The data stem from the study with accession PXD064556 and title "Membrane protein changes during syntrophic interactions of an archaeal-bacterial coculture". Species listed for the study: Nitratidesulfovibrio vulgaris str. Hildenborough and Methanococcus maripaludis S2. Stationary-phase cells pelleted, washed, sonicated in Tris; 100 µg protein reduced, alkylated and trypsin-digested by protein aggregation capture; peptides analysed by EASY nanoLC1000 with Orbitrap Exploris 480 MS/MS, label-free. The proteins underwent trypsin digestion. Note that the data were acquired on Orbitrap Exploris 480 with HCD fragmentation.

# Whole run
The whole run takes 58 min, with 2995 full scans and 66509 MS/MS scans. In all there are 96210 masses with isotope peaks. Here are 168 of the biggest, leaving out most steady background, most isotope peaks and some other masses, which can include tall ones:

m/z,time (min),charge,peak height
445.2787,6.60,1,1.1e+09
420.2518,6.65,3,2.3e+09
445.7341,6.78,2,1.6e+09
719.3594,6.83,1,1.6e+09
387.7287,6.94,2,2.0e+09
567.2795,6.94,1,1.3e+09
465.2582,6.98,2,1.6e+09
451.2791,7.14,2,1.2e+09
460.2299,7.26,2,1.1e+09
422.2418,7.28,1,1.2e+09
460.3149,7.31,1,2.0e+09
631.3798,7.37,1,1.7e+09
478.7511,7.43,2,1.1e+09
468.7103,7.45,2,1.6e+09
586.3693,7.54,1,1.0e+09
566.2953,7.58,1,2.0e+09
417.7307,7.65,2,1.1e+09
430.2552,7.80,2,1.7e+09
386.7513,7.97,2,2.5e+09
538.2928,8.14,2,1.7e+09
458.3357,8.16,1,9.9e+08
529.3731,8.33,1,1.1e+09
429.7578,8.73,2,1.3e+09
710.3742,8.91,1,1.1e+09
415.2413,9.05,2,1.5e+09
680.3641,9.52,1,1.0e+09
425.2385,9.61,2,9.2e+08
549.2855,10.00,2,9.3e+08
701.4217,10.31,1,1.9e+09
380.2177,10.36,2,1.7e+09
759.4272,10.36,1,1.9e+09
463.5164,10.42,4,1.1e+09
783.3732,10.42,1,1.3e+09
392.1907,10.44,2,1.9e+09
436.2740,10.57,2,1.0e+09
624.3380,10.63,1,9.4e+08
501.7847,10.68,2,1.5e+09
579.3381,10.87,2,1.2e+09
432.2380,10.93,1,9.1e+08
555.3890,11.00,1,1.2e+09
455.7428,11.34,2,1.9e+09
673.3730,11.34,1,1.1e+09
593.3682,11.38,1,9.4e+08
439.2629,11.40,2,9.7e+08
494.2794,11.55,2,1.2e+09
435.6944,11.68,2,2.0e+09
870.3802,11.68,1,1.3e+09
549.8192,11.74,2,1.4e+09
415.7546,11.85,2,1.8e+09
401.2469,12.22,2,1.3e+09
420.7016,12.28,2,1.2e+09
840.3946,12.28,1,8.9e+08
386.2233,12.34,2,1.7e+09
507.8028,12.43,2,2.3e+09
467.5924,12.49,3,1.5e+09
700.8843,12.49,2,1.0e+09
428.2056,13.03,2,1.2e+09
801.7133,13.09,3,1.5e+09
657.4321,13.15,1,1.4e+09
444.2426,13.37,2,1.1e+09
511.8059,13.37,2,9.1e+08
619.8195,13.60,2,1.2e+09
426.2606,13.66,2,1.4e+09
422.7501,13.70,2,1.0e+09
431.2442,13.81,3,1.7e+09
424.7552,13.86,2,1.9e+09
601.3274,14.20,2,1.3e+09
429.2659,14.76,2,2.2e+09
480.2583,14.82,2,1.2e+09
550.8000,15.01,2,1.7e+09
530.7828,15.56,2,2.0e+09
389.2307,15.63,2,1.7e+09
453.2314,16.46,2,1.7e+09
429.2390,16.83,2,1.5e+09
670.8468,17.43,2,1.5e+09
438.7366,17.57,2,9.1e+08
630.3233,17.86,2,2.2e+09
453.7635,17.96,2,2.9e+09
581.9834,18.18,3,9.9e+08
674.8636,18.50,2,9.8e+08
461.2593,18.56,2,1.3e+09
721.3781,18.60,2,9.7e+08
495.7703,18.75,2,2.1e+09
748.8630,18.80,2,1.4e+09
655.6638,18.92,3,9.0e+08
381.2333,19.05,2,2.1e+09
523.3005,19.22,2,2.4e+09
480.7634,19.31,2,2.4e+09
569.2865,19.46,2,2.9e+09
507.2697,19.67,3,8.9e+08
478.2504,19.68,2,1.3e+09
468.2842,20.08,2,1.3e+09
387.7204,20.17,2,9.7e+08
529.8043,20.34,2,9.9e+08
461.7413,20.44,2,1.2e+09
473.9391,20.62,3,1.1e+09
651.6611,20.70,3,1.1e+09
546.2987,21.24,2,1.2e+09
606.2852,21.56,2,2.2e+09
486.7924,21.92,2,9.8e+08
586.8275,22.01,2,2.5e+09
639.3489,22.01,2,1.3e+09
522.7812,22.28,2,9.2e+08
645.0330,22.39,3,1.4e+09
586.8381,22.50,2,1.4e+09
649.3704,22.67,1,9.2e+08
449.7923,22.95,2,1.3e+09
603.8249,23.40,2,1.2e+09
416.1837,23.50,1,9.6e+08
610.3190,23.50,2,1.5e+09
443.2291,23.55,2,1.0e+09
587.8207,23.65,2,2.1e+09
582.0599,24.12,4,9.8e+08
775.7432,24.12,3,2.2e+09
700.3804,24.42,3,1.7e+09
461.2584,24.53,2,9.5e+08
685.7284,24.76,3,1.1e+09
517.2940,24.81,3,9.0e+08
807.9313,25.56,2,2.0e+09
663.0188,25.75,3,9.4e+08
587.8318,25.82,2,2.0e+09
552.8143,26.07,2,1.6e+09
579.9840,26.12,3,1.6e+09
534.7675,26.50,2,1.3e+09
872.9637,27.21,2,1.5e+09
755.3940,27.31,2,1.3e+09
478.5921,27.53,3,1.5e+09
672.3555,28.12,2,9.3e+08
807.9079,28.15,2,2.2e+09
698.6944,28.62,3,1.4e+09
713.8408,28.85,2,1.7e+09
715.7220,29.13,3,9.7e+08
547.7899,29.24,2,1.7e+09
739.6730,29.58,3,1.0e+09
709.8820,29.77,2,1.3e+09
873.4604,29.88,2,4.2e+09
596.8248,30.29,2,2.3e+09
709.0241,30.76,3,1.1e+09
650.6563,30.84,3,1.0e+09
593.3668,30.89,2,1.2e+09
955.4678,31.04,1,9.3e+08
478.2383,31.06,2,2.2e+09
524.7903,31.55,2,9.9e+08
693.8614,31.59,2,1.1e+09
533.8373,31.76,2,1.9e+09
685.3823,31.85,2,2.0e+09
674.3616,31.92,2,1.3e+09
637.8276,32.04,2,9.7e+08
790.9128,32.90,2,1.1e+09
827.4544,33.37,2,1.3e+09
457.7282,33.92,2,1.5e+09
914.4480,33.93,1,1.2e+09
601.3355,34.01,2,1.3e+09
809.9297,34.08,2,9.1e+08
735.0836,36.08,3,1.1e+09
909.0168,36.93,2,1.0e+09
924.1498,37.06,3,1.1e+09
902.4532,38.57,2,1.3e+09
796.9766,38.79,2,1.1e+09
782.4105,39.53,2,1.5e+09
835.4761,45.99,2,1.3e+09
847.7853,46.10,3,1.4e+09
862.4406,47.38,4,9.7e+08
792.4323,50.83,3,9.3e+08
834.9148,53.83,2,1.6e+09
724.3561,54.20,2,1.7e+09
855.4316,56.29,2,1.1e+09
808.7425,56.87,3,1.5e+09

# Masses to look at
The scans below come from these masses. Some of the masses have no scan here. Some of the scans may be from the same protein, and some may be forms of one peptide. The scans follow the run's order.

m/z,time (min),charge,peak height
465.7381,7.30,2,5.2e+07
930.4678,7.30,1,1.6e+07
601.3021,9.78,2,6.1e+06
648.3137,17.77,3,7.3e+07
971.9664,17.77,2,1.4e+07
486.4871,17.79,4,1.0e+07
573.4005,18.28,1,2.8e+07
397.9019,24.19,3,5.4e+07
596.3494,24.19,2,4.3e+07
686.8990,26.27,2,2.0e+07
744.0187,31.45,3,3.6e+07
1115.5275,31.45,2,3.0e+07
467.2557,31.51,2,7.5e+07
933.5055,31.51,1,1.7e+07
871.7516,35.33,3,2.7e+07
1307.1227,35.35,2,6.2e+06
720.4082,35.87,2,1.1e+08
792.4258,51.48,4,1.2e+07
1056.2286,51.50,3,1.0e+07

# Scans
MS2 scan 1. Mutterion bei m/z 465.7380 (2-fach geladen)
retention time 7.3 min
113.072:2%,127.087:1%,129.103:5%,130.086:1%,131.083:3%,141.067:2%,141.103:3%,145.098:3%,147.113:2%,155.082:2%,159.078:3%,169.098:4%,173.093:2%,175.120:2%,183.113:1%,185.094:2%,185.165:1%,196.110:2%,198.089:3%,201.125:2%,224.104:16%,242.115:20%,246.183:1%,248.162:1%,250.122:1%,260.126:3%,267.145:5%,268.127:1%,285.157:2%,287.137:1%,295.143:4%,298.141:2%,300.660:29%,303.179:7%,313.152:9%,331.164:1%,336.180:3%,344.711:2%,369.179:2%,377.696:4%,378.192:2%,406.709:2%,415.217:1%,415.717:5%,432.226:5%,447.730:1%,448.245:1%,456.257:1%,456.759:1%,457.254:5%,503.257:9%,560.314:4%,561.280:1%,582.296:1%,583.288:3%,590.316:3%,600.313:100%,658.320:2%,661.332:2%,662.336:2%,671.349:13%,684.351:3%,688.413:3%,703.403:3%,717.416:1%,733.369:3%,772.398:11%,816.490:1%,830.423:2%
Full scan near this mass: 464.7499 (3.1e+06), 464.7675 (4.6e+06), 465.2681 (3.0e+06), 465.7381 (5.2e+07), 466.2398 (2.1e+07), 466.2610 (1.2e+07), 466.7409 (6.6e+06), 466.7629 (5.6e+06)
Ions assigned: 131.08 (a(2)); 141.07 (b(2)-H2O); 141.10 (int. AP-CO); 145.10 (int. TA-CO); 155.08 (int. TA-H2O); 159.08 (b(2)); 169.10 (int. AP); 173.09 (int. TA); 175.12 (y(1)); 242.12 (b(3)-H2O); 260.13 (b(3)); 298.14 (int. PAE); 300.66 (y(6)++); 303.18 (y(3)); 313.15 (b(4)-H2O); 331.16 (b(4)); 336.18 (y(7)++); 369.18 (int. APAE); 377.70 (y(8)-H2O++); 378.19 (y(8)-NH3++); 432.23 (y(4)); 503.26 (y(5)); 582.30 (y(6)-H2O); 583.29 (y(6)-NH3); 600.31 (y(6)); 671.35 (y(7)); 772.40 (y(8))
First choice: GTTAPAEAGR
Confidence in the match: 0.99
Lower-ranked matches: none in contention

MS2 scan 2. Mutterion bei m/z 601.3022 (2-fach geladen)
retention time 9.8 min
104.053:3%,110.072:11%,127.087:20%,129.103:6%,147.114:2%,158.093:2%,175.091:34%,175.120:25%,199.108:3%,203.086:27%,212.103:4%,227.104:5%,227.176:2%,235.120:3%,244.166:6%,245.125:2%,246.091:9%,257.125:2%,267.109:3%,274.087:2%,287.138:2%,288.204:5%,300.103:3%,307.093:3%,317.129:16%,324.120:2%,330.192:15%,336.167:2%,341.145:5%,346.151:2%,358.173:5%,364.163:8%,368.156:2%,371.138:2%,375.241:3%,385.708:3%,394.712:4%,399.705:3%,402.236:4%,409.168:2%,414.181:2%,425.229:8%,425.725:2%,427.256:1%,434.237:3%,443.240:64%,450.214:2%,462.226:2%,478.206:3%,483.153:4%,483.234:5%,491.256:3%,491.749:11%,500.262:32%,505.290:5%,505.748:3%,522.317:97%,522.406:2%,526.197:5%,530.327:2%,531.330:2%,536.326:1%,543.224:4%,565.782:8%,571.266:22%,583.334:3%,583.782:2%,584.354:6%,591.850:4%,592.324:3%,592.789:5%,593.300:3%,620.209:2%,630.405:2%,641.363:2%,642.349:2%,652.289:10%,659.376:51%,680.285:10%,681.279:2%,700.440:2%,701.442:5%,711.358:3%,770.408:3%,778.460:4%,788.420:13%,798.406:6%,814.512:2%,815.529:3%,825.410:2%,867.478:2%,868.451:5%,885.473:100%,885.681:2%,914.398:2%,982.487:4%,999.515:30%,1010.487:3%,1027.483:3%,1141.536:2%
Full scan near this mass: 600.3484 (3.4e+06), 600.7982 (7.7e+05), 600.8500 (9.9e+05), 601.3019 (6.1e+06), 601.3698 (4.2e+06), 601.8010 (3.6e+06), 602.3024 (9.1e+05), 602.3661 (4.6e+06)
Ions assigned: none
First choice: not identified

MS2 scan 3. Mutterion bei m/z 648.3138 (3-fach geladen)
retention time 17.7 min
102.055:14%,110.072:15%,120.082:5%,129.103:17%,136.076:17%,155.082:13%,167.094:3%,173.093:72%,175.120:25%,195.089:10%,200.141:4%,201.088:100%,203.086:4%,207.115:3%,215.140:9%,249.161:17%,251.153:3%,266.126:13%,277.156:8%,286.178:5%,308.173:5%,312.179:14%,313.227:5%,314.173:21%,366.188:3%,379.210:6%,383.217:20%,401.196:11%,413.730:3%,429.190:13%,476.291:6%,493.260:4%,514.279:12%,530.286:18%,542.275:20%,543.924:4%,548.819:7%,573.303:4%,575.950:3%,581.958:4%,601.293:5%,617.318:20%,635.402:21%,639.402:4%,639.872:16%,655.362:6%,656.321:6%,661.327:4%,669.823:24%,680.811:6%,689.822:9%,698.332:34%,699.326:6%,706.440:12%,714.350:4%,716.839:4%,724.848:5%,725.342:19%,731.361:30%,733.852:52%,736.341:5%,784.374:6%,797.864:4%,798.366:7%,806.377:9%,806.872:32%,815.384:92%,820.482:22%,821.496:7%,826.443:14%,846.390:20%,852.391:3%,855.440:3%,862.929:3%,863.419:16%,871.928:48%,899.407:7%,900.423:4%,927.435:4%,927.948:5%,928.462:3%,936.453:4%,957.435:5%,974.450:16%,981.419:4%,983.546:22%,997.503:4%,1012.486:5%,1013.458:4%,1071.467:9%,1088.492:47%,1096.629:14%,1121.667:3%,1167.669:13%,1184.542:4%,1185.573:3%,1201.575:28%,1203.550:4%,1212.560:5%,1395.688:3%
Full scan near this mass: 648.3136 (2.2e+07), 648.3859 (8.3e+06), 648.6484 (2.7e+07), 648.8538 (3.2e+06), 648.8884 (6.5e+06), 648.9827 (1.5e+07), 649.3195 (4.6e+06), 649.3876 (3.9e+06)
Ions assigned: 102.06 (E immonium); 110.07 (H immonium); 120.08 (F immonium); 136.08 (Y immonium); 167.09 (int. GH-CO); 173.09 (a(2)); 175.12 (y(1)); 195.09 (int. GH); 201.09 (b(2)); 249.16 (int. IY-CO); 251.15 (int. HL); 266.13 (int. AGH); 277.16 (int. IY); 286.18 (a(3)); 308.17 (int. GHL); 312.18 (y(2)); 314.17 (b(3)); 366.19 (y(6)++); 379.21 (int. AGHL); 383.22 (y(3)); 429.19 (int. YAGH); 530.29 (y(4)); 543.92 (y(14)+++); 601.29 (y(10)++); 617.32 (y(5)); 669.82 (y(11)++); 689.82 (y(12)-NH3++); 698.33 (y(12)++); 724.85 (y(13)-H2O++); 725.34 (y(13)-NH3++); 731.36 (y(6)); 733.85 (y(13)++); 806.38 (y(14)-H2O++); 806.87 (y(14)-NH3++); 815.38 (y(14)++); 846.39 (y(7)); 855.44 (b(8)); 862.93 (y(15)-H2O++); 863.42 (y(15)-NH3++); 871.93 (y(15)++); 927.44 (y(16)-H2O++); 936.45 (y(16)++); 974.45 (y(8)); 1071.47 (y(9)-NH3); 1088.49 (y(9)); 1184.54 (y(10)-NH3); 1201.58 (y(10)); 1212.56 (b(11))
First choice: AEIYAGHLNQDNSFAHR
Confidence in the match: 0.99
Lower-ranked matches: none in contention
Probable co-eluting peptide: KALYNAPLHLR [z=2] - 200.14 (b(2)); 313.23 (b(3)); 476.29 (b(4)); 635.40 (y(5)); 706.44 (y(6)); 820.48 (y(7)); 983.55 (y(8)); 1096.63 (y(9)); 1167.67 (y(10))

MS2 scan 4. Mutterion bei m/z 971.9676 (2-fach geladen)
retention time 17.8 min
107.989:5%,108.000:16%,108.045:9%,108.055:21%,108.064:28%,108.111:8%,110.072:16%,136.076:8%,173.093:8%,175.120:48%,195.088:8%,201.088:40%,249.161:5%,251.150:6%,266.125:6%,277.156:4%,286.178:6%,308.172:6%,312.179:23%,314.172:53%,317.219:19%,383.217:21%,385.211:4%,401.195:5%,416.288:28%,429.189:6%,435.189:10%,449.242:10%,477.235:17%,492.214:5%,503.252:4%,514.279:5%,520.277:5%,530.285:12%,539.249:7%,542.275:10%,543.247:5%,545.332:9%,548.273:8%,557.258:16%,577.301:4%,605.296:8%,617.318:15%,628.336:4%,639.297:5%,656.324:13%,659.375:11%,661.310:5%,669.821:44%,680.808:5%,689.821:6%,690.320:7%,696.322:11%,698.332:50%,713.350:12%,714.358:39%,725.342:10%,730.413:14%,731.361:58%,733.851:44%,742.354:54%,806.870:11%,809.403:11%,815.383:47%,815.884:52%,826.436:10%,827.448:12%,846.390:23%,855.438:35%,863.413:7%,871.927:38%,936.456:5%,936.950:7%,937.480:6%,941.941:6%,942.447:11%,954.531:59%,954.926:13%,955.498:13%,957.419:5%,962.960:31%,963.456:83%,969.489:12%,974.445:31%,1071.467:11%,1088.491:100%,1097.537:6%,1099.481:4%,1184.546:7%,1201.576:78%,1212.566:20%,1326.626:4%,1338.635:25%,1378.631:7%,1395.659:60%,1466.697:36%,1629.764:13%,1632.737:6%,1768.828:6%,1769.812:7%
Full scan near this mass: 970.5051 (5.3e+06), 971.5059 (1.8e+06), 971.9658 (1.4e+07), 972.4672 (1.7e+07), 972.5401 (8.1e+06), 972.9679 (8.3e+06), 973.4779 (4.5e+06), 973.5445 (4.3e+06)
The same neutral mass as scan 3, in a different charge state and at about the same time. The peaks in common include scan 3's y(8), y(9), y(10), y(11)++, y(12)++, y(13)++, y(14)++ and y(15)++.
Ions assigned: 110.07 (H immonium); 136.08 (Y immonium); 173.09 (a(2)); 175.12 (y(1)); 195.09 (int. GH); 201.09 (b(2)); 249.16 (int. IY-CO); 251.15 (int. HL); 266.13 (int. AGH); 277.16 (int. IY); 286.18 (a(3)); 308.17 (int. GHL); 312.18 (y(2)); 314.17 (b(3)); 383.22 (y(3)); 429.19 (int. YAGH); 449.24 (a(4)); 477.24 (b(4)); 520.28 (a(5)); 530.29 (y(4)); 548.27 (b(5)); 577.30 (a(6)); 605.30 (b(6)); 617.32 (y(5)); 661.31 (y(11)-NH3++); 669.82 (y(11)++); 689.82 (y(12)-NH3++); 690.32 (y(12)-NH3++ 13C); 698.33 (y(12)++); 713.35 (y(6)-H2O); 714.36 (a(7)); 725.34 (y(13)-NH3++); 731.36 (y(6)); 733.85 (y(13)++); 742.35 (b(7)); 806.87 (y(14)-NH3++); 815.38 (y(14)++); 815.88 (y(14)++ 13C); 827.45 (a(8)); 846.39 (y(7)); 855.44 (b(8)); 863.41 (y(15)-NH3++); 871.93 (y(15)++); 957.42 (y(8)-NH3); 962.96 (precursor-H2O++); 963.46 (precursor-NH3++); 969.49 (b(9)); 974.45 (y(8)); 1071.47 (y(9)-NH3); 1088.49 (y(9)); 1097.54 (b(10)); 1184.55 (y(10)-NH3); 1201.58 (y(10)); 1212.57 (b(11)); 1338.64 (y(11)); 1378.63 (y(12)-NH3); 1395.66 (y(12)); 1466.70 (y(13)); 1629.76 (y(14))
First choice: AEIYAGHLNQDNSFAHR
Confidence in the match: 0.99
Lower-ranked matches: none in contention

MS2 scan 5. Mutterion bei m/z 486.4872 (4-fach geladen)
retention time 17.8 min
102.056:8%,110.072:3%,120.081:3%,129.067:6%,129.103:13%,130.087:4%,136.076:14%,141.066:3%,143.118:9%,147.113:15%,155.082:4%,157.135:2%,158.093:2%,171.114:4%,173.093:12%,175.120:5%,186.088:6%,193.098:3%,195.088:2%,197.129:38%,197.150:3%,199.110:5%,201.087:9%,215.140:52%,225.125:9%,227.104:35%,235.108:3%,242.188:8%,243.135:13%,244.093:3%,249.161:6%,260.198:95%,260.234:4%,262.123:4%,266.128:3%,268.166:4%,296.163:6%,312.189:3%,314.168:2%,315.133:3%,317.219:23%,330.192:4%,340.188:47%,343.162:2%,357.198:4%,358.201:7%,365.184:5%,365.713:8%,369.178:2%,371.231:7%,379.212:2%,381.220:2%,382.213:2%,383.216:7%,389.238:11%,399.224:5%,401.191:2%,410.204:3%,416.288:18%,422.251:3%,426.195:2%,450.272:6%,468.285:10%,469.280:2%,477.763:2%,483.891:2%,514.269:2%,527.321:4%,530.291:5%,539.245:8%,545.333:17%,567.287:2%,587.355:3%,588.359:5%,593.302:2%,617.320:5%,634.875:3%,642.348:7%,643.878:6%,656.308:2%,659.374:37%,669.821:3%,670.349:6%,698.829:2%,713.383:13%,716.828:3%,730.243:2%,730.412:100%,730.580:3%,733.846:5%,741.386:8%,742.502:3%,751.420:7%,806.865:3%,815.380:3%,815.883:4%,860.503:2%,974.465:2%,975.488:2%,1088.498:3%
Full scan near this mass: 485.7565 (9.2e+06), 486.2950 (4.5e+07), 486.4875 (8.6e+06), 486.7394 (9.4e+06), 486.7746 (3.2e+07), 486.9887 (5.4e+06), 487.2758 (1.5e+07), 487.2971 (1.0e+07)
The same neutral mass as scan 3, at another charge and at about the same time. Recurring here: scan 3's y(1), y(3), y(4), y(5), y(9), y(11)++, y(13)++ and y(14)++.
Ions assigned: 102.06 (E immonium); 110.07 (H immonium); 120.08 (F immonium); 136.08 (Y immonium); 158.09 (y(1)-NH3); 173.09 (a(2)); 175.12 (y(1)); 201.09 (b(2)); 296.16 (b(3)-H2O); 314.17 (b(3)); 383.22 (y(3)); 401.19 (y(10)+++); 530.29 (y(4)); 617.32 (y(5)); 669.82 (y(11)++); 733.85 (y(13)++); 806.87 (y(14)-NH3++); 815.38 (y(14)++); 815.88 (y(14)++ 13C); 1088.50 (y(9))
First choice: AEIYAGHLNQDNSFAHR
Confidence in the match: 0.90
Lower-ranked matches: none in contention
Probable co-eluting peptide: EIANEVGLK [z=2] - 147.11 (y(1)); 243.14 (b(2)); 260.20 (y(2)); 317.22 (y(3)); 416.29 (y(4)); 545.33 (y(5)); 659.37 (y(6)); 730.41 (y(7))

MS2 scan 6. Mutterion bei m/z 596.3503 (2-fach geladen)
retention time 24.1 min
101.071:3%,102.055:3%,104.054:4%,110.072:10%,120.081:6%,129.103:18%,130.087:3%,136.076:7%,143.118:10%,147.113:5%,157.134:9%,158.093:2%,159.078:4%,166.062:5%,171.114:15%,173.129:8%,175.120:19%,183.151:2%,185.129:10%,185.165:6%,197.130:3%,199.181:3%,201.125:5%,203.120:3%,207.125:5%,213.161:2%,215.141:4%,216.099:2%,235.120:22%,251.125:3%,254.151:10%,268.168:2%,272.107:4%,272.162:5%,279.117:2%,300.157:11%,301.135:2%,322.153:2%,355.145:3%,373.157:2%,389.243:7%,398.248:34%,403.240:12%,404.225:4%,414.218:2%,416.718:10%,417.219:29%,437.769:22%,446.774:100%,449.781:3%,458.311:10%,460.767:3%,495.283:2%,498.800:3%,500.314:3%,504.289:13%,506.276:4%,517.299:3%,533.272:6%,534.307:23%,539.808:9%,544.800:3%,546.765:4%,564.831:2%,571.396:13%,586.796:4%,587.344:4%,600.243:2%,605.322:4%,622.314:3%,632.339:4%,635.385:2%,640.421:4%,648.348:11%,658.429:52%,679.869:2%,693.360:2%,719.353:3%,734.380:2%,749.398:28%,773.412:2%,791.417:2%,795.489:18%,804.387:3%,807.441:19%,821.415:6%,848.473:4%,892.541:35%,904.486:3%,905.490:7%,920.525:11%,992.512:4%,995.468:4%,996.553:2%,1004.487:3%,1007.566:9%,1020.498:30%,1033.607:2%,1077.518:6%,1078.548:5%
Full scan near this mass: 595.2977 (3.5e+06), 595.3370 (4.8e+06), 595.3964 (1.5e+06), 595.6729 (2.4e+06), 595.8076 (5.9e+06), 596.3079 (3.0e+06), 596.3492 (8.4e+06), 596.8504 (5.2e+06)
Ions assigned: 110.07 (H immonium); 143.12 (int. LG-CO); 157.13 (a(2)); 158.09 (y(1)-NH3); 171.11 (int. LG); 173.13 (int. SL-CO); 175.12 (y(1)); 185.13 (b(2)); 201.13 (int. SL); 207.13 (int. PH-CO); 235.12 (int. PH); 272.16 (a(3)); 300.16 (b(3)); 322.15 (int. PHS); 389.24 (y(7)-H2O++); 398.25 (y(7)++); 437.77 (y(8)-H2O++); 446.77 (y(8)++); 458.31 (y(4)); 495.28 (y(9)-H2O++); 504.29 (y(9)++); 539.81 (y(10)++); 571.40 (y(5)); 587.34 (precursor-H2O++); 640.42 (y(6)-H2O); 658.43 (y(6)); 734.38 (b(7)); 795.49 (y(7)); 892.54 (y(8)); 904.49 (b(9)); 1007.57 (y(9))
First choice: LADPHSLGLIR
Confidence in the match: 0.99
Lower-ranked matches: none in contention

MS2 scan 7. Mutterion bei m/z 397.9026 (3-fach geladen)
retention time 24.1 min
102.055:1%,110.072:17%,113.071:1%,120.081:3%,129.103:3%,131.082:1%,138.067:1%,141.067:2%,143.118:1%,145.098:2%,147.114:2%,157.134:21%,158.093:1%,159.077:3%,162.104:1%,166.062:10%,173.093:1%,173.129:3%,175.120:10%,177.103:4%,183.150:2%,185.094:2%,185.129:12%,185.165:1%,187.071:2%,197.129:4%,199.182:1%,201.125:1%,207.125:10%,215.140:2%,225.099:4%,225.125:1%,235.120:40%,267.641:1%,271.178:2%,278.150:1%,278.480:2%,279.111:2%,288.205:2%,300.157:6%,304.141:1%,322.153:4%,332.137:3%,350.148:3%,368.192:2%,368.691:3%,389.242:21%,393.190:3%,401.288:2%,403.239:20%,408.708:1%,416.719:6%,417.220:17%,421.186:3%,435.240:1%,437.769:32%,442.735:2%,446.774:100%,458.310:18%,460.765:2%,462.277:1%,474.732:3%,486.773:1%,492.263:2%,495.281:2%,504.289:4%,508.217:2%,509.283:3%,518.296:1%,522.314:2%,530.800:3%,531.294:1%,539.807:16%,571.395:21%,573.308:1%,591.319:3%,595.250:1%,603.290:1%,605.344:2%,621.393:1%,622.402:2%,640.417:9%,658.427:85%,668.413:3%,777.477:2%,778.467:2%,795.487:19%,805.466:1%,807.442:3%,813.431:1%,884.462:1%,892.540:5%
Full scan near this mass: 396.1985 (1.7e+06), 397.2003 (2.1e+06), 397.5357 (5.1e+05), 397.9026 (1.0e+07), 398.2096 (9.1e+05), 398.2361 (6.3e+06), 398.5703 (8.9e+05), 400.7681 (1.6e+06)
The same neutral mass as scan 6, at another charge and at about the same time. Shared peaks include scan 6's y(4), y(5), y(6), y(7), y(8), y(8)++, y(9)++ and y(10)++.
Ions assigned: 110.07 (H immonium); 157.13 (a(2)); 158.09 (y(1)-NH3); 159.08 (int. AD-CO); 173.13 (int. SL-CO); 175.12 (y(1)); 185.13 (b(2)); 187.07 (int. AD); 201.13 (int. SL); 207.13 (int. PH-CO); 225.10 (int. HS); 235.12 (int. PH); 267.64 (b(5)++); 271.18 (y(2)-NH3); 288.21 (y(2)); 300.16 (b(3)); 304.14 (int. PHS-H2O); 322.15 (int. PHS); 350.15 (int. DPH); 389.24 (y(7)-H2O++); 401.29 (y(3)); 421.19 (int. ADPH); 435.24 (int. PHSL); 437.77 (y(8)-H2O++); 446.77 (y(8)++); 458.31 (y(4)); 495.28 (y(9)-H2O++); 504.29 (y(9)++); 530.80 (y(10)-H2O++); 531.29 (y(10)-NH3++); 539.81 (y(10)++); 571.40 (y(5)); 603.29 (b(6)-H2O); 605.34 (int. PHSLGL); 640.42 (y(6)-H2O); 658.43 (y(6)); 777.48 (y(7)-H2O); 778.47 (y(7)-NH3); 795.49 (y(7)); 892.54 (y(8))
First choice: LADPHSLGLIR
Confidence in the match: 0.99
Lower-ranked matches: none in contention

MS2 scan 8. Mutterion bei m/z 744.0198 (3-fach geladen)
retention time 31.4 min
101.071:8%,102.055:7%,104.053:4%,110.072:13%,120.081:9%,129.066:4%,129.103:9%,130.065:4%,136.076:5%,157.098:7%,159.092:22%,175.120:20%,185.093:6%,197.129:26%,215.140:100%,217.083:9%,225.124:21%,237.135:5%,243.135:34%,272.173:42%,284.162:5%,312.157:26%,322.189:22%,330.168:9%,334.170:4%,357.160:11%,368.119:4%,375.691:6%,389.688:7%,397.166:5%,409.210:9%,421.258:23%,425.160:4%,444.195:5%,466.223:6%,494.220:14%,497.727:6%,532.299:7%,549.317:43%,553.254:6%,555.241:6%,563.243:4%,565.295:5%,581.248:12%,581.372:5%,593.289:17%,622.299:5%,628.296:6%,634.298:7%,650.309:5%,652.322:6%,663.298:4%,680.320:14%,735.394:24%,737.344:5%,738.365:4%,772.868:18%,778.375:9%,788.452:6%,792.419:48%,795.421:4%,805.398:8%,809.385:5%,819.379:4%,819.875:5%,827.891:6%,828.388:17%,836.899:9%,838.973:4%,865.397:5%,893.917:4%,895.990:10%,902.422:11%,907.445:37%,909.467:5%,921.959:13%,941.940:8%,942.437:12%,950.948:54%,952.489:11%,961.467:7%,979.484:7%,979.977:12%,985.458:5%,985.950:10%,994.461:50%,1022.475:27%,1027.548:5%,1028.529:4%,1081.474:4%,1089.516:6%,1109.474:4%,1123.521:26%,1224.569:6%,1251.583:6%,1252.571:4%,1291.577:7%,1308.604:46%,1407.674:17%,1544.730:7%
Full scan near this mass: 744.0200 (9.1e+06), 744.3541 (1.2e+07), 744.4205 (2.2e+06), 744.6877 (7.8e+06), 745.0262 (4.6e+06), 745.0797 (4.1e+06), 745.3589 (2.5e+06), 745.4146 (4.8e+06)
Ions assigned: 101.07 (Q immonium); 102.06 (a(1)); 104.05 (M immonium); 110.07 (H immonium); 120.08 (F immonium); 129.10 (int. VG-CO); 157.10 (int. VG); 159.09 (W immonium); 175.12 (y(1)); 185.09 (int. SP); 215.14 (a(2)); 217.08 (int. TD); 225.12 (b(2)-H2O); 237.14 (int. HV); 243.14 (b(2)); 312.16 (b(3)-H2O); 322.19 (y(2)); 330.17 (b(3)); 357.16 (int. PMQ); 397.17 (int. MQH); 409.21 (b(4)-H2O); 421.26 (y(3)); 444.20 (int. SPMQ); 494.22 (int. PMQH); 549.32 (y(4)); 553.25 (y(9)-H2O++); 593.29 (int. PMQHV); 634.30 (y(16)+++); 650.31 (int. PMQHVG); 735.39 (y(5)); 772.87 (y(13)++); 792.42 (y(6)); 827.89 (y(14)-H2O++); 828.39 (y(14)-NH3++); 836.90 (y(14)++); 902.42 (y(15)++); 907.45 (y(7)); 941.94 (y(16)-H2O++); 942.44 (y(16)-NH3++); 950.95 (y(16)++); 961.47 (b(9)-H2O); 985.46 (y(17)-H2O++); 985.95 (y(17)-NH3++); 994.46 (y(17)++); 1022.48 (y(8)); 1089.52 (b(10)-H2O); 1123.52 (y(9)); 1251.58 (y(10)); 1291.58 (y(11)-NH3); 1308.60 (y(11)); 1407.67 (y(12)); 1544.73 (y(13))
First choice: ELSPMQHVGQTDDGWQVFR
Confidence in the match: 0.99
Lower-ranked matches: none in contention

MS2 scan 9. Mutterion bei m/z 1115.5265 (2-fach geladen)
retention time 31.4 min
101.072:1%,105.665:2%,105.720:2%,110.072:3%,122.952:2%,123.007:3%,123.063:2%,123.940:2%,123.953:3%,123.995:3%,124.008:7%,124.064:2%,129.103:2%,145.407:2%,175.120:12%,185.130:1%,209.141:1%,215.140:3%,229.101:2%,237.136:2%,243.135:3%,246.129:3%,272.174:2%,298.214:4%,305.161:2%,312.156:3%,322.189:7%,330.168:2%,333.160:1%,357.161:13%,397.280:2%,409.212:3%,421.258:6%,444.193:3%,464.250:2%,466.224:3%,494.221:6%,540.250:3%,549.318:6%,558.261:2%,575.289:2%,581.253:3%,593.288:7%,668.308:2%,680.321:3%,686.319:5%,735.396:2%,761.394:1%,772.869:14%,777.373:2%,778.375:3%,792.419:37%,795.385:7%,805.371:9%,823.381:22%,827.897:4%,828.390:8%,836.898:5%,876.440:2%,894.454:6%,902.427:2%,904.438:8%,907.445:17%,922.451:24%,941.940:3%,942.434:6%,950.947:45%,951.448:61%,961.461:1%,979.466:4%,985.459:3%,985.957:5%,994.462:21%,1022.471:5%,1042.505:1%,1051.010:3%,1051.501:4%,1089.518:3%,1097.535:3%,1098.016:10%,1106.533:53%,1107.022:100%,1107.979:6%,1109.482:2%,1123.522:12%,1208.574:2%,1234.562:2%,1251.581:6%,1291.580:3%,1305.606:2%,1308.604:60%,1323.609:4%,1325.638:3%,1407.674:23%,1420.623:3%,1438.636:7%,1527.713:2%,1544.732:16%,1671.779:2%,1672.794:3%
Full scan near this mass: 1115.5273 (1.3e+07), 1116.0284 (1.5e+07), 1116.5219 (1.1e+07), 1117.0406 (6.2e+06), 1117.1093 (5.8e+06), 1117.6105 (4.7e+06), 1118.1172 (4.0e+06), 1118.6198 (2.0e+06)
Same neutral mass as scan 8, in a different charge state and at about the same time. Shared peaks include that scan's y(11), y(12), y(13), y(13)++, y(14)++, y(15)++, y(16)++ and y(17)++.
Ions assigned: 101.07 (Q immonium); 110.07 (H immonium); 175.12 (y(1)); 209.14 (int. HV-CO); 215.14 (a(2)); 229.10 (int. PM); 237.14 (int. HV); 243.14 (b(2)); 305.16 (y(2)-NH3); 312.16 (b(3)-H2O); 322.19 (y(2)); 330.17 (b(3)); 357.16 (int. PMQ); 409.21 (b(4)-H2O); 421.26 (y(3)); 444.19 (int. SPMQ); 494.22 (int. PMQH); 540.25 (b(5)-H2O); 549.32 (y(4)); 558.26 (b(5)); 593.29 (int. PMQHV); 668.31 (b(6)-H2O); 686.32 (b(6)); 735.40 (y(5)); 772.87 (y(13)++); 792.42 (y(6)); 795.39 (a(7)); 805.37 (b(7)-H2O); 823.38 (b(7)); 827.90 (y(14)-H2O++); 828.39 (y(14)-NH3++); 836.90 (y(14)++); 894.45 (a(8)); 902.43 (y(15)++); 904.44 (b(8)-H2O); 907.45 (y(7)); 922.45 (b(8)); 941.94 (y(16)-H2O++); 942.43 (y(16)-NH3++); 950.95 (y(16)++); 951.45 (y(16)++ 13C); 961.46 (b(9)-H2O); 979.47 (b(9)); 985.46 (y(17)-H2O++); 985.96 (y(17)-NH3++); 994.46 (y(17)++); 1022.47 (y(8)); 1051.01 (y(18)++); 1089.52 (b(10)-H2O); 1107.02 (precursor-NH3++); 1123.52 (y(9)); 1208.57 (b(11)); 1234.56 (y(10)-NH3); 1251.58 (y(10)); 1291.58 (y(11)-NH3); 1305.61 (b(12)-H2O); 1308.60 (y(11)); 1323.61 (b(12)); 1407.67 (y(12)); 1420.62 (b(13)-H2O); 1438.64 (b(13)); 1527.71 (y(13)-NH3); 1544.73 (y(13)); 1672.79 (y(14))
First choice: ELSPMQHVGQTDDGWQVFR
Confidence in the match: 0.99
Lower-ranked matches: none in contention

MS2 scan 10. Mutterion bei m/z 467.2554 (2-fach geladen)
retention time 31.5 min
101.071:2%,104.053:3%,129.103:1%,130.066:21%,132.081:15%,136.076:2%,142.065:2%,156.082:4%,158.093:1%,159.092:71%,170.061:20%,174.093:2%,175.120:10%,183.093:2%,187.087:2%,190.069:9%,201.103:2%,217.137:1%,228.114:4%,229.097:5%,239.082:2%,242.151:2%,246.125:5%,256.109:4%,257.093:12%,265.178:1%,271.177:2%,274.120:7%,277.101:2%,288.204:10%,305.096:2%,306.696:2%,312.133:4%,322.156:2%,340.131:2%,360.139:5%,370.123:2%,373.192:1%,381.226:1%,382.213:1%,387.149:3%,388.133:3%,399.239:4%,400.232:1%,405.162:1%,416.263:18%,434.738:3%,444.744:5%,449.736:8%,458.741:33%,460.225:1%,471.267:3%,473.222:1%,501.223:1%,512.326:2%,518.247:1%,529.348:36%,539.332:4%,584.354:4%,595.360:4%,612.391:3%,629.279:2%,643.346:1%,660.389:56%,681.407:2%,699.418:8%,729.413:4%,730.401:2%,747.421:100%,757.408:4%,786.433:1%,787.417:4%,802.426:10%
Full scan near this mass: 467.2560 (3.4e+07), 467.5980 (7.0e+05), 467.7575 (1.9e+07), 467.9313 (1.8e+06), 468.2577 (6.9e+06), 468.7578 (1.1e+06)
Ions assigned: 101.07 (Q immonium); 104.05 (M immonium); 158.09 (y(1)-NH3); 159.09 (W immonium); 175.12 (y(1)); 242.15 (int. LQ); 246.13 (a(2)); 256.11 (b(2)-H2O); 265.18 (y(4)++); 271.18 (y(2)-NH3); 274.12 (b(2)); 288.20 (y(2)); 373.19 (int. MLQ); 387.15 (b(3)-H2O); 399.24 (y(3)-NH3); 405.16 (b(3)); 416.26 (y(3)); 458.74 (precursor-NH3++); 460.23 (int. SMLQ); 512.33 (y(4)-NH3); 518.25 (b(4)); 529.35 (y(4)); 629.28 (b(5)-NH3); 660.39 (y(5)); 729.41 (y(6)-H2O); 730.40 (y(6)-NH3); 747.42 (y(6))
First choice: WSMLQIR
Confidence in the match: 0.99
Lower-ranked matches: none in contention

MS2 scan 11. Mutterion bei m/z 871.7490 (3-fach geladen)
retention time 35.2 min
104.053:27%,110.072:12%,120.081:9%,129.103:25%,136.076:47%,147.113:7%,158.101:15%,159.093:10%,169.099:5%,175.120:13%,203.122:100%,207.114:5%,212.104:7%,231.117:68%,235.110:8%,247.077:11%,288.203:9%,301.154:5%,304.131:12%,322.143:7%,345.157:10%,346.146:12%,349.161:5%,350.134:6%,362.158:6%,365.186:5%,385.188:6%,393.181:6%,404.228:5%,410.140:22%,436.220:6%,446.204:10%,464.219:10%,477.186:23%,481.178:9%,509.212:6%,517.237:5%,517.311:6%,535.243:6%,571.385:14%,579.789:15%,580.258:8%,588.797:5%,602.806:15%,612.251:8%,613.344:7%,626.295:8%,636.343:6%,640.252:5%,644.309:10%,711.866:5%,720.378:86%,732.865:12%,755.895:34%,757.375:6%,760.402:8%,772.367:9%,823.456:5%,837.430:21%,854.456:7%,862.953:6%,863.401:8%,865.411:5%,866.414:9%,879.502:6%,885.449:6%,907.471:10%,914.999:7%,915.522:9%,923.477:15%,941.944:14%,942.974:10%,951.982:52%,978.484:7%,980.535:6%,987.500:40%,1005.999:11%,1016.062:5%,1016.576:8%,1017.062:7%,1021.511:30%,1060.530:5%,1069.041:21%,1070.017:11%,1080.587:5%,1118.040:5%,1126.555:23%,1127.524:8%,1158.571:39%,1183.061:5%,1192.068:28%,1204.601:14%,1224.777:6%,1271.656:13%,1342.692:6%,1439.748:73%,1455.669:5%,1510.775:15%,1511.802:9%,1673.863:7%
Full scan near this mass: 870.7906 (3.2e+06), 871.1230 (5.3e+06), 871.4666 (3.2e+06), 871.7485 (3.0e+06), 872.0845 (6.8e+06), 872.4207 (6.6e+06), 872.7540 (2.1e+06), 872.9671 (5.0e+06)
Ions assigned: 104.05 (M immonium); 110.07 (H immonium); 120.08 (F immonium); 136.08 (Y immonium); 169.10 (int. AP); 175.12 (y(1)); 203.12 (a(2)); 207.11 (int. YA-CO); 231.12 (b(2)); 235.11 (int. YA); 247.08 (int. MD); 301.15 (int. AGTA); 346.15 (int. VMD); 350.13 (int. DYA); 362.16 (b(3)); 393.18 (int. YAGT); 404.23 (y(3)); 410.14 (int. MDY); 477.19 (b(4)); 481.18 (int. MDYA); 509.21 (int. VMDY); 517.31 (y(4)); 579.79 (y(9)++); 612.25 (a(5)); 640.25 (b(5)); 711.87 (y(12)-NH3++); 720.38 (y(12)++); 755.90 (y(13)++); 760.40 (y(6)); 837.43 (y(14)++); 907.47 (y(7)); 923.48 (y(16)++); 942.97 (y(17)-H2O++); 951.98 (y(17)++); 987.50 (y(18)++); 1021.51 (y(8)); 1060.53 (y(19)-NH3++); 1069.04 (y(19)++); 1118.04 (y(20)-NH3++); 1126.56 (y(20)++); 1158.57 (y(9)); 1183.06 (y(21)-H2O++); 1192.07 (y(21)++); 1271.66 (y(10)); 1342.69 (y(11)); 1439.75 (y(12)); 1455.67 (b(14)); 1510.78 (y(13)); 1673.86 (y(14))
First choice: MVMDYAGTAYAPALHNFNELTQR
Confidence in the match: 0.99
Lower-ranked matches: none in contention

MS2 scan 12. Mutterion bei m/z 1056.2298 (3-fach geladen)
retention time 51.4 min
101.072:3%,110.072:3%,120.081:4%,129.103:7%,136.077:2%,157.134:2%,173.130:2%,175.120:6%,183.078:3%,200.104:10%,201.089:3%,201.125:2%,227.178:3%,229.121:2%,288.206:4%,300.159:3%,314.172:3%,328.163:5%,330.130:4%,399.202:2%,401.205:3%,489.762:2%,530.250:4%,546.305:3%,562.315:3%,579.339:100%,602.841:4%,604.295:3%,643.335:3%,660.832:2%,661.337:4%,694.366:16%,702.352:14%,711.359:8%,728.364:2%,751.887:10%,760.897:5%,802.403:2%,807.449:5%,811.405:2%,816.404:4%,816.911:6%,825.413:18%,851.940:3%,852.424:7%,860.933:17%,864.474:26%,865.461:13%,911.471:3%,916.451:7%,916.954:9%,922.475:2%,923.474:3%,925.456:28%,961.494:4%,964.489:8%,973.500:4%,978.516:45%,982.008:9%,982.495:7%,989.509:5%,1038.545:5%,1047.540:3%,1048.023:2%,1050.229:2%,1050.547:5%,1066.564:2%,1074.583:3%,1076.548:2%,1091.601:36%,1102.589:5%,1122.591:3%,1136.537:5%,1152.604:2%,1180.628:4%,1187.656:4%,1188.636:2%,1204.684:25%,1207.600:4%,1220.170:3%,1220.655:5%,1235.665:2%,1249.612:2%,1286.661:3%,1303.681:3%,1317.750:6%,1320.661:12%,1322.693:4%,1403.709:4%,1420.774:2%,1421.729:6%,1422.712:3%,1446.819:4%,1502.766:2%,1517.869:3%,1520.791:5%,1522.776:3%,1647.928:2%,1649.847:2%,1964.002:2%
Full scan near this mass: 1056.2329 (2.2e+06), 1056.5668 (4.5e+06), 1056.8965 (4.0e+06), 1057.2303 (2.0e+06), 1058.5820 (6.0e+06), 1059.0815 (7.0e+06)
Ions assigned: 101.07 (Q immonium); 110.07 (H immonium); 173.13 (int. TV-CO); 175.12 (y(1)); 183.08 (b(2)-NH3); 200.10 (b(2)); 201.09 (int. EA); 201.13 (int. TV); 227.18 (int. IL); 229.12 (int. VE); 288.21 (y(2)); 300.16 (int. DAL); 314.17 (int. AEI); 328.16 (b(3)); 330.13 (int. EAE); 399.20 (b(4)); 401.21 (int. ADTL); 489.76 (y(9)++); 546.31 (y(10)++); 562.32 (y(5)-NH3); 579.34 (y(5)); 602.84 (y(11)++); 604.30 (b(12)++); 660.83 (b(13)++); 661.34 (b(13)++ 13C); 694.37 (y(6)); 702.35 (b(14)-H2O++); 711.36 (b(14)++); 728.36 (b(7)); 751.89 (b(15)-H2O++); 760.90 (b(15)++); 807.45 (y(7)); 816.40 (b(16)-H2O++); 816.91 (b(16)-NH3++); 825.41 (b(16)++); 851.94 (b(17)-H2O++); 852.42 (b(17)-NH3++); 860.93 (b(17)++); 864.47 (y(8)); 916.45 (b(18)-H2O++); 916.95 (b(18)-NH3++); 925.46 (b(18)++); 961.49 (y(9)-NH3); 964.49 (b(9)); 973.50 (b(19)-NH3++); 978.52 (y(9)); 982.01 (b(19)++); 1038.55 (b(20)++); 1050.23 (precursor-H2O+++); 1050.55 (precursor-NH3+++); 1074.58 (y(10)-NH3); 1091.60 (y(10)); 1136.54 (b(11)); 1180.63 (b(23)++); 1187.66 (y(11)-NH3); 1204.68 (y(11)); 1220.17 (y(23)++); 1317.75 (y(12)); 1320.66 (b(13)); 1403.71 (b(14)-H2O); 1421.73 (b(14)); 1446.82 (y(13)); 1502.77 (b(15)-H2O); 1517.87 (y(14)); 1520.79 (b(15)); 1649.85 (b(16))
First choice: AQQADTLHVGDALTVEAEILLNGIDPGHIR
Confidence in the match: 0.99
Lower-ranked matches: none in contention

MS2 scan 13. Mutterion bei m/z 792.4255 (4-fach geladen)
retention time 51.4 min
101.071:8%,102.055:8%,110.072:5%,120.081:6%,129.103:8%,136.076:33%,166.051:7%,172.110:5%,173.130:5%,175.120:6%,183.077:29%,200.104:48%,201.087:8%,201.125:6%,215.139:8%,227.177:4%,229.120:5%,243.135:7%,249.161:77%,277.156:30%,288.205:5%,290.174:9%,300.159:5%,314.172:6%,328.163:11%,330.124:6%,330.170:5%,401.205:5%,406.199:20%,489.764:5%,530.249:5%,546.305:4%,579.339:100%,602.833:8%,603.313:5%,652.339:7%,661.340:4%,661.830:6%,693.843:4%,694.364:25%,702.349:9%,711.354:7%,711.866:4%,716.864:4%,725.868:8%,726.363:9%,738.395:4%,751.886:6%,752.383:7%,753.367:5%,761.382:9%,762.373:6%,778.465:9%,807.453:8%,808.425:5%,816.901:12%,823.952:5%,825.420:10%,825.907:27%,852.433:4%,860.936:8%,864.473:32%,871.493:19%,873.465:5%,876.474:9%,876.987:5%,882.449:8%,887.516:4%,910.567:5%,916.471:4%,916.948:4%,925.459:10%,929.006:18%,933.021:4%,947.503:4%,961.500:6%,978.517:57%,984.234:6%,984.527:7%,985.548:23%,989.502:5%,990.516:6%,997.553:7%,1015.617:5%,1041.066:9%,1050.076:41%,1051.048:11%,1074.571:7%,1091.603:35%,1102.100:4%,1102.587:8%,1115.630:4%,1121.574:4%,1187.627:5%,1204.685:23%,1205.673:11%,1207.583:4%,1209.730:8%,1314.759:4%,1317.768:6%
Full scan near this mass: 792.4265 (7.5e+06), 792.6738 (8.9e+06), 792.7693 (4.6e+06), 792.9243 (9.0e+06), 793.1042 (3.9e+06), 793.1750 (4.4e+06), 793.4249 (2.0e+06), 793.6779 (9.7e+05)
The same neutral mass as scan 12, at another charge and at about the same time. Recurring here: scan 12's y(7), y(8), y(9), y(9)++, y(10), y(10)++, y(11) and y(12).
Ions assigned: 101.07 (Q immonium); 102.06 (E immonium); 110.07 (H immonium); 172.11 (a(2)); 173.13 (int. TV-CO); 175.12 (y(1)); 183.08 (b(2)-NH3); 200.10 (b(2)); 201.09 (int. EA); 201.13 (int. TV); 215.14 (int. TL); 227.18 (int. IL); 229.12 (int. VE); 243.14 (int. EI); 288.21 (y(2)); 290.17 (y(5)++); 300.16 (int. DAL); 314.17 (int. AEI); 328.16 (b(3)); 330.17 (int. DTL); 401.21 (int. ADTL); 489.76 (y(9)++); 546.31 (y(10)++); 579.34 (y(5)); 694.36 (y(6)); 702.35 (b(14)-H2O++); 711.35 (b(14)++); 751.89 (b(15)-H2O++); 752.38 (b(15)-NH3++); 807.45 (y(7)); 816.90 (b(16)-NH3++); 823.95 (y(15)++); 825.42 (b(16)++); 860.94 (b(17)++); 864.47 (y(8)); 916.95 (b(18)-NH3++); 925.46 (b(18)++); 961.50 (y(9)-NH3); 978.52 (y(9)); 1074.57 (y(10)-NH3); 1091.60 (y(10)); 1102.10 (y(21)++); 1204.69 (y(11)); 1207.58 (b(12)); 1317.77 (y(12))
First choice: AQQADTLHVGDALTVEAEILLNGIDPGHIR
Confidence in the match: 0.99
Lower-ranked matches: none in contention

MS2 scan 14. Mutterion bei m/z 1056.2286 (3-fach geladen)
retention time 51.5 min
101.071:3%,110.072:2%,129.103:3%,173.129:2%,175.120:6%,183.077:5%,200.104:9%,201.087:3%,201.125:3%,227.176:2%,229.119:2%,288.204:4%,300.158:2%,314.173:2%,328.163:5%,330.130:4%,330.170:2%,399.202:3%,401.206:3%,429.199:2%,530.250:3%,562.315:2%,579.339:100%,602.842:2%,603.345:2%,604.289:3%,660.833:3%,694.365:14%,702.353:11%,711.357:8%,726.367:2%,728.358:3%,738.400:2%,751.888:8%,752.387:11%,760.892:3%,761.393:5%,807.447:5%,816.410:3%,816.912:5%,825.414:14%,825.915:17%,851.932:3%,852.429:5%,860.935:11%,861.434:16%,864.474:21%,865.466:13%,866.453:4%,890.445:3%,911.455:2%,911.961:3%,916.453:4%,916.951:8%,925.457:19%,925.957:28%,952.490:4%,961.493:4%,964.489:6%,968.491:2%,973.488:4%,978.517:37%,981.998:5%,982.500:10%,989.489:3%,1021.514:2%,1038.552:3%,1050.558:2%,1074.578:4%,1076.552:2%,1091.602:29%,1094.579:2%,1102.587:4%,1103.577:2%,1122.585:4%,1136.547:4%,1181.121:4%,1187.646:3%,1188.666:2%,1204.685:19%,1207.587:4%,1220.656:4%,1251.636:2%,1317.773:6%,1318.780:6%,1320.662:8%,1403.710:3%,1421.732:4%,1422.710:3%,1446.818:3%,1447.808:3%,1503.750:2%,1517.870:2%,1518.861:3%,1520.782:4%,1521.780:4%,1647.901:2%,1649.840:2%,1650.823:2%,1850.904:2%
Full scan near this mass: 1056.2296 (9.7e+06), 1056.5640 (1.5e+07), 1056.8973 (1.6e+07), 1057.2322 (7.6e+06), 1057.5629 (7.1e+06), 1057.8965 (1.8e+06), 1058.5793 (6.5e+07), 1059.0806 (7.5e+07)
Same precursor as scan 12 and at about the same time. Shared peaks include scan 12's y(7), y(8), y(9), y(10), y(11), y(11)++, y(12) and y(13).
Ions assigned: 101.07 (Q immonium); 110.07 (H immonium); 173.13 (int. TV-CO); 175.12 (y(1)); 183.08 (b(2)-NH3); 200.10 (b(2)); 201.09 (int. EA); 201.13 (int. TV); 227.18 (int. IL); 229.12 (int. VE); 288.20 (y(2)); 300.16 (int. DAL); 314.17 (int. AEI); 328.16 (b(3)); 330.13 (int. EAE); 330.17 (int. DTL); 399.20 (b(4)); 401.21 (int. ADTL); 429.20 (int. VEAE); 562.32 (y(5)-NH3); 579.34 (y(5)); 602.84 (y(11)++); 603.35 (y(11)++ 13C); 604.29 (b(12)++); 660.83 (b(13)++); 694.37 (y(6)); 702.35 (b(14)-H2O++); 711.36 (b(14)++); 728.36 (b(7)); 751.89 (b(15)-H2O++); 752.39 (b(15)-NH3++); 760.89 (b(15)++); 761.39 (b(15)++ 13C); 807.45 (y(7)); 816.41 (b(16)-H2O++); 816.91 (b(16)-H2O++ 13C); 825.41 (b(16)++); 825.92 (b(16)++ 13C); 851.93 (b(17)-H2O++); 852.43 (b(17)-NH3++); 860.94 (b(17)++); 861.43 (b(17)++ 13C); 864.47 (y(8)); 916.45 (b(18)-H2O++); 916.95 (b(18)-NH3++); 925.46 (b(18)++); 925.96 (b(18)++ 13C); 961.49 (y(9)-NH3); 964.49 (b(9)); 973.49 (b(19)-NH3++); 978.52 (y(9)); 982.00 (b(19)++); 982.50 (b(19)++ 13C); 1021.51 (b(10)); 1050.56 (precursor-NH3+++); 1074.58 (y(10)-NH3); 1091.60 (y(10)); 1136.55 (b(11)); 1187.65 (y(11)-NH3); 1204.69 (y(11)); 1207.59 (b(12)); 1317.77 (y(12)); 1318.78 (y(12) 13C); 1320.66 (b(13)); 1403.71 (b(14)-H2O); 1446.82 (y(13)); 1503.75 (b(15)-NH3); 1520.78 (b(15)); 1521.78 (b(15) 13C); 1649.84 (b(16))
First choice: AQQADTLHVGDALTVEAEILLNGIDPGHIR
Confidence in the match: 0.99
Lower-ranked matches: none in contention

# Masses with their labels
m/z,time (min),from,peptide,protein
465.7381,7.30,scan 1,GTTAPAEAGR,glycogen phosphorylase (Q729K1)
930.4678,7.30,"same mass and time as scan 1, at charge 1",GTTAPAEAGR,glycogen phosphorylase (Q729K1)
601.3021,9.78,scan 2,not assigned,-
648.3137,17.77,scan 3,AEIYAGHLNQDNSFAHR,glycogen phosphorylase (Q729K1)
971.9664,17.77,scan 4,AEIYAGHLNQDNSFAHR,glycogen phosphorylase (Q729K1)
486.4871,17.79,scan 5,AEIYAGHLNQDNSFAHR,glycogen phosphorylase (Q729K1)
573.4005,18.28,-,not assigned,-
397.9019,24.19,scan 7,LADPHSLGLIR,glycogen phosphorylase (Q729K1)
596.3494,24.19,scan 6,LADPHSLGLIR,glycogen phosphorylase (Q729K1)
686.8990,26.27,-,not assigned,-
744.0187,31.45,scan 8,ELSPMQHVGQTDDGWQVFR,glycogen phosphorylase (Q729K1)
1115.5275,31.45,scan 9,ELSPMQHVGQTDDGWQVFR,glycogen phosphorylase (Q729K1)
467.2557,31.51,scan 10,WSMLQIR,glycogen phosphorylase (Q729K1)
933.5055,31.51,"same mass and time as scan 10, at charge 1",WSMLQIR,glycogen phosphorylase (Q729K1)
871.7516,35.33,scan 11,MVMDYAGTAYAPALHNFNELTQR,glycogen phosphorylase (Q729K1)
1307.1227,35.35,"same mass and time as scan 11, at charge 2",MVMDYAGTAYAPALHNFNELTQR,glycogen phosphorylase (Q729K1)
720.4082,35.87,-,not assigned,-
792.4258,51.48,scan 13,AQQADTLHVGDALTVEAEILLNGIDPGHIR,glycogen phosphorylase (Q729K1)
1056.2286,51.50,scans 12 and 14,AQQADTLHVGDALTVEAEILLNGIDPGHIR,glycogen phosphorylase (Q729K1)

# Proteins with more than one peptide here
- Scans 1, 3, 4, 5, 6, 7, 8, 9, 10, 11, 12, 13 and 14: 7 peptides of glycogen phosphorylase (DVU_2349, Q729K1, Nitratidesulfovibrio vulgaris). These scans cover residues 701-723, 742-748, 752-827 and 841-851 of its 855 residues.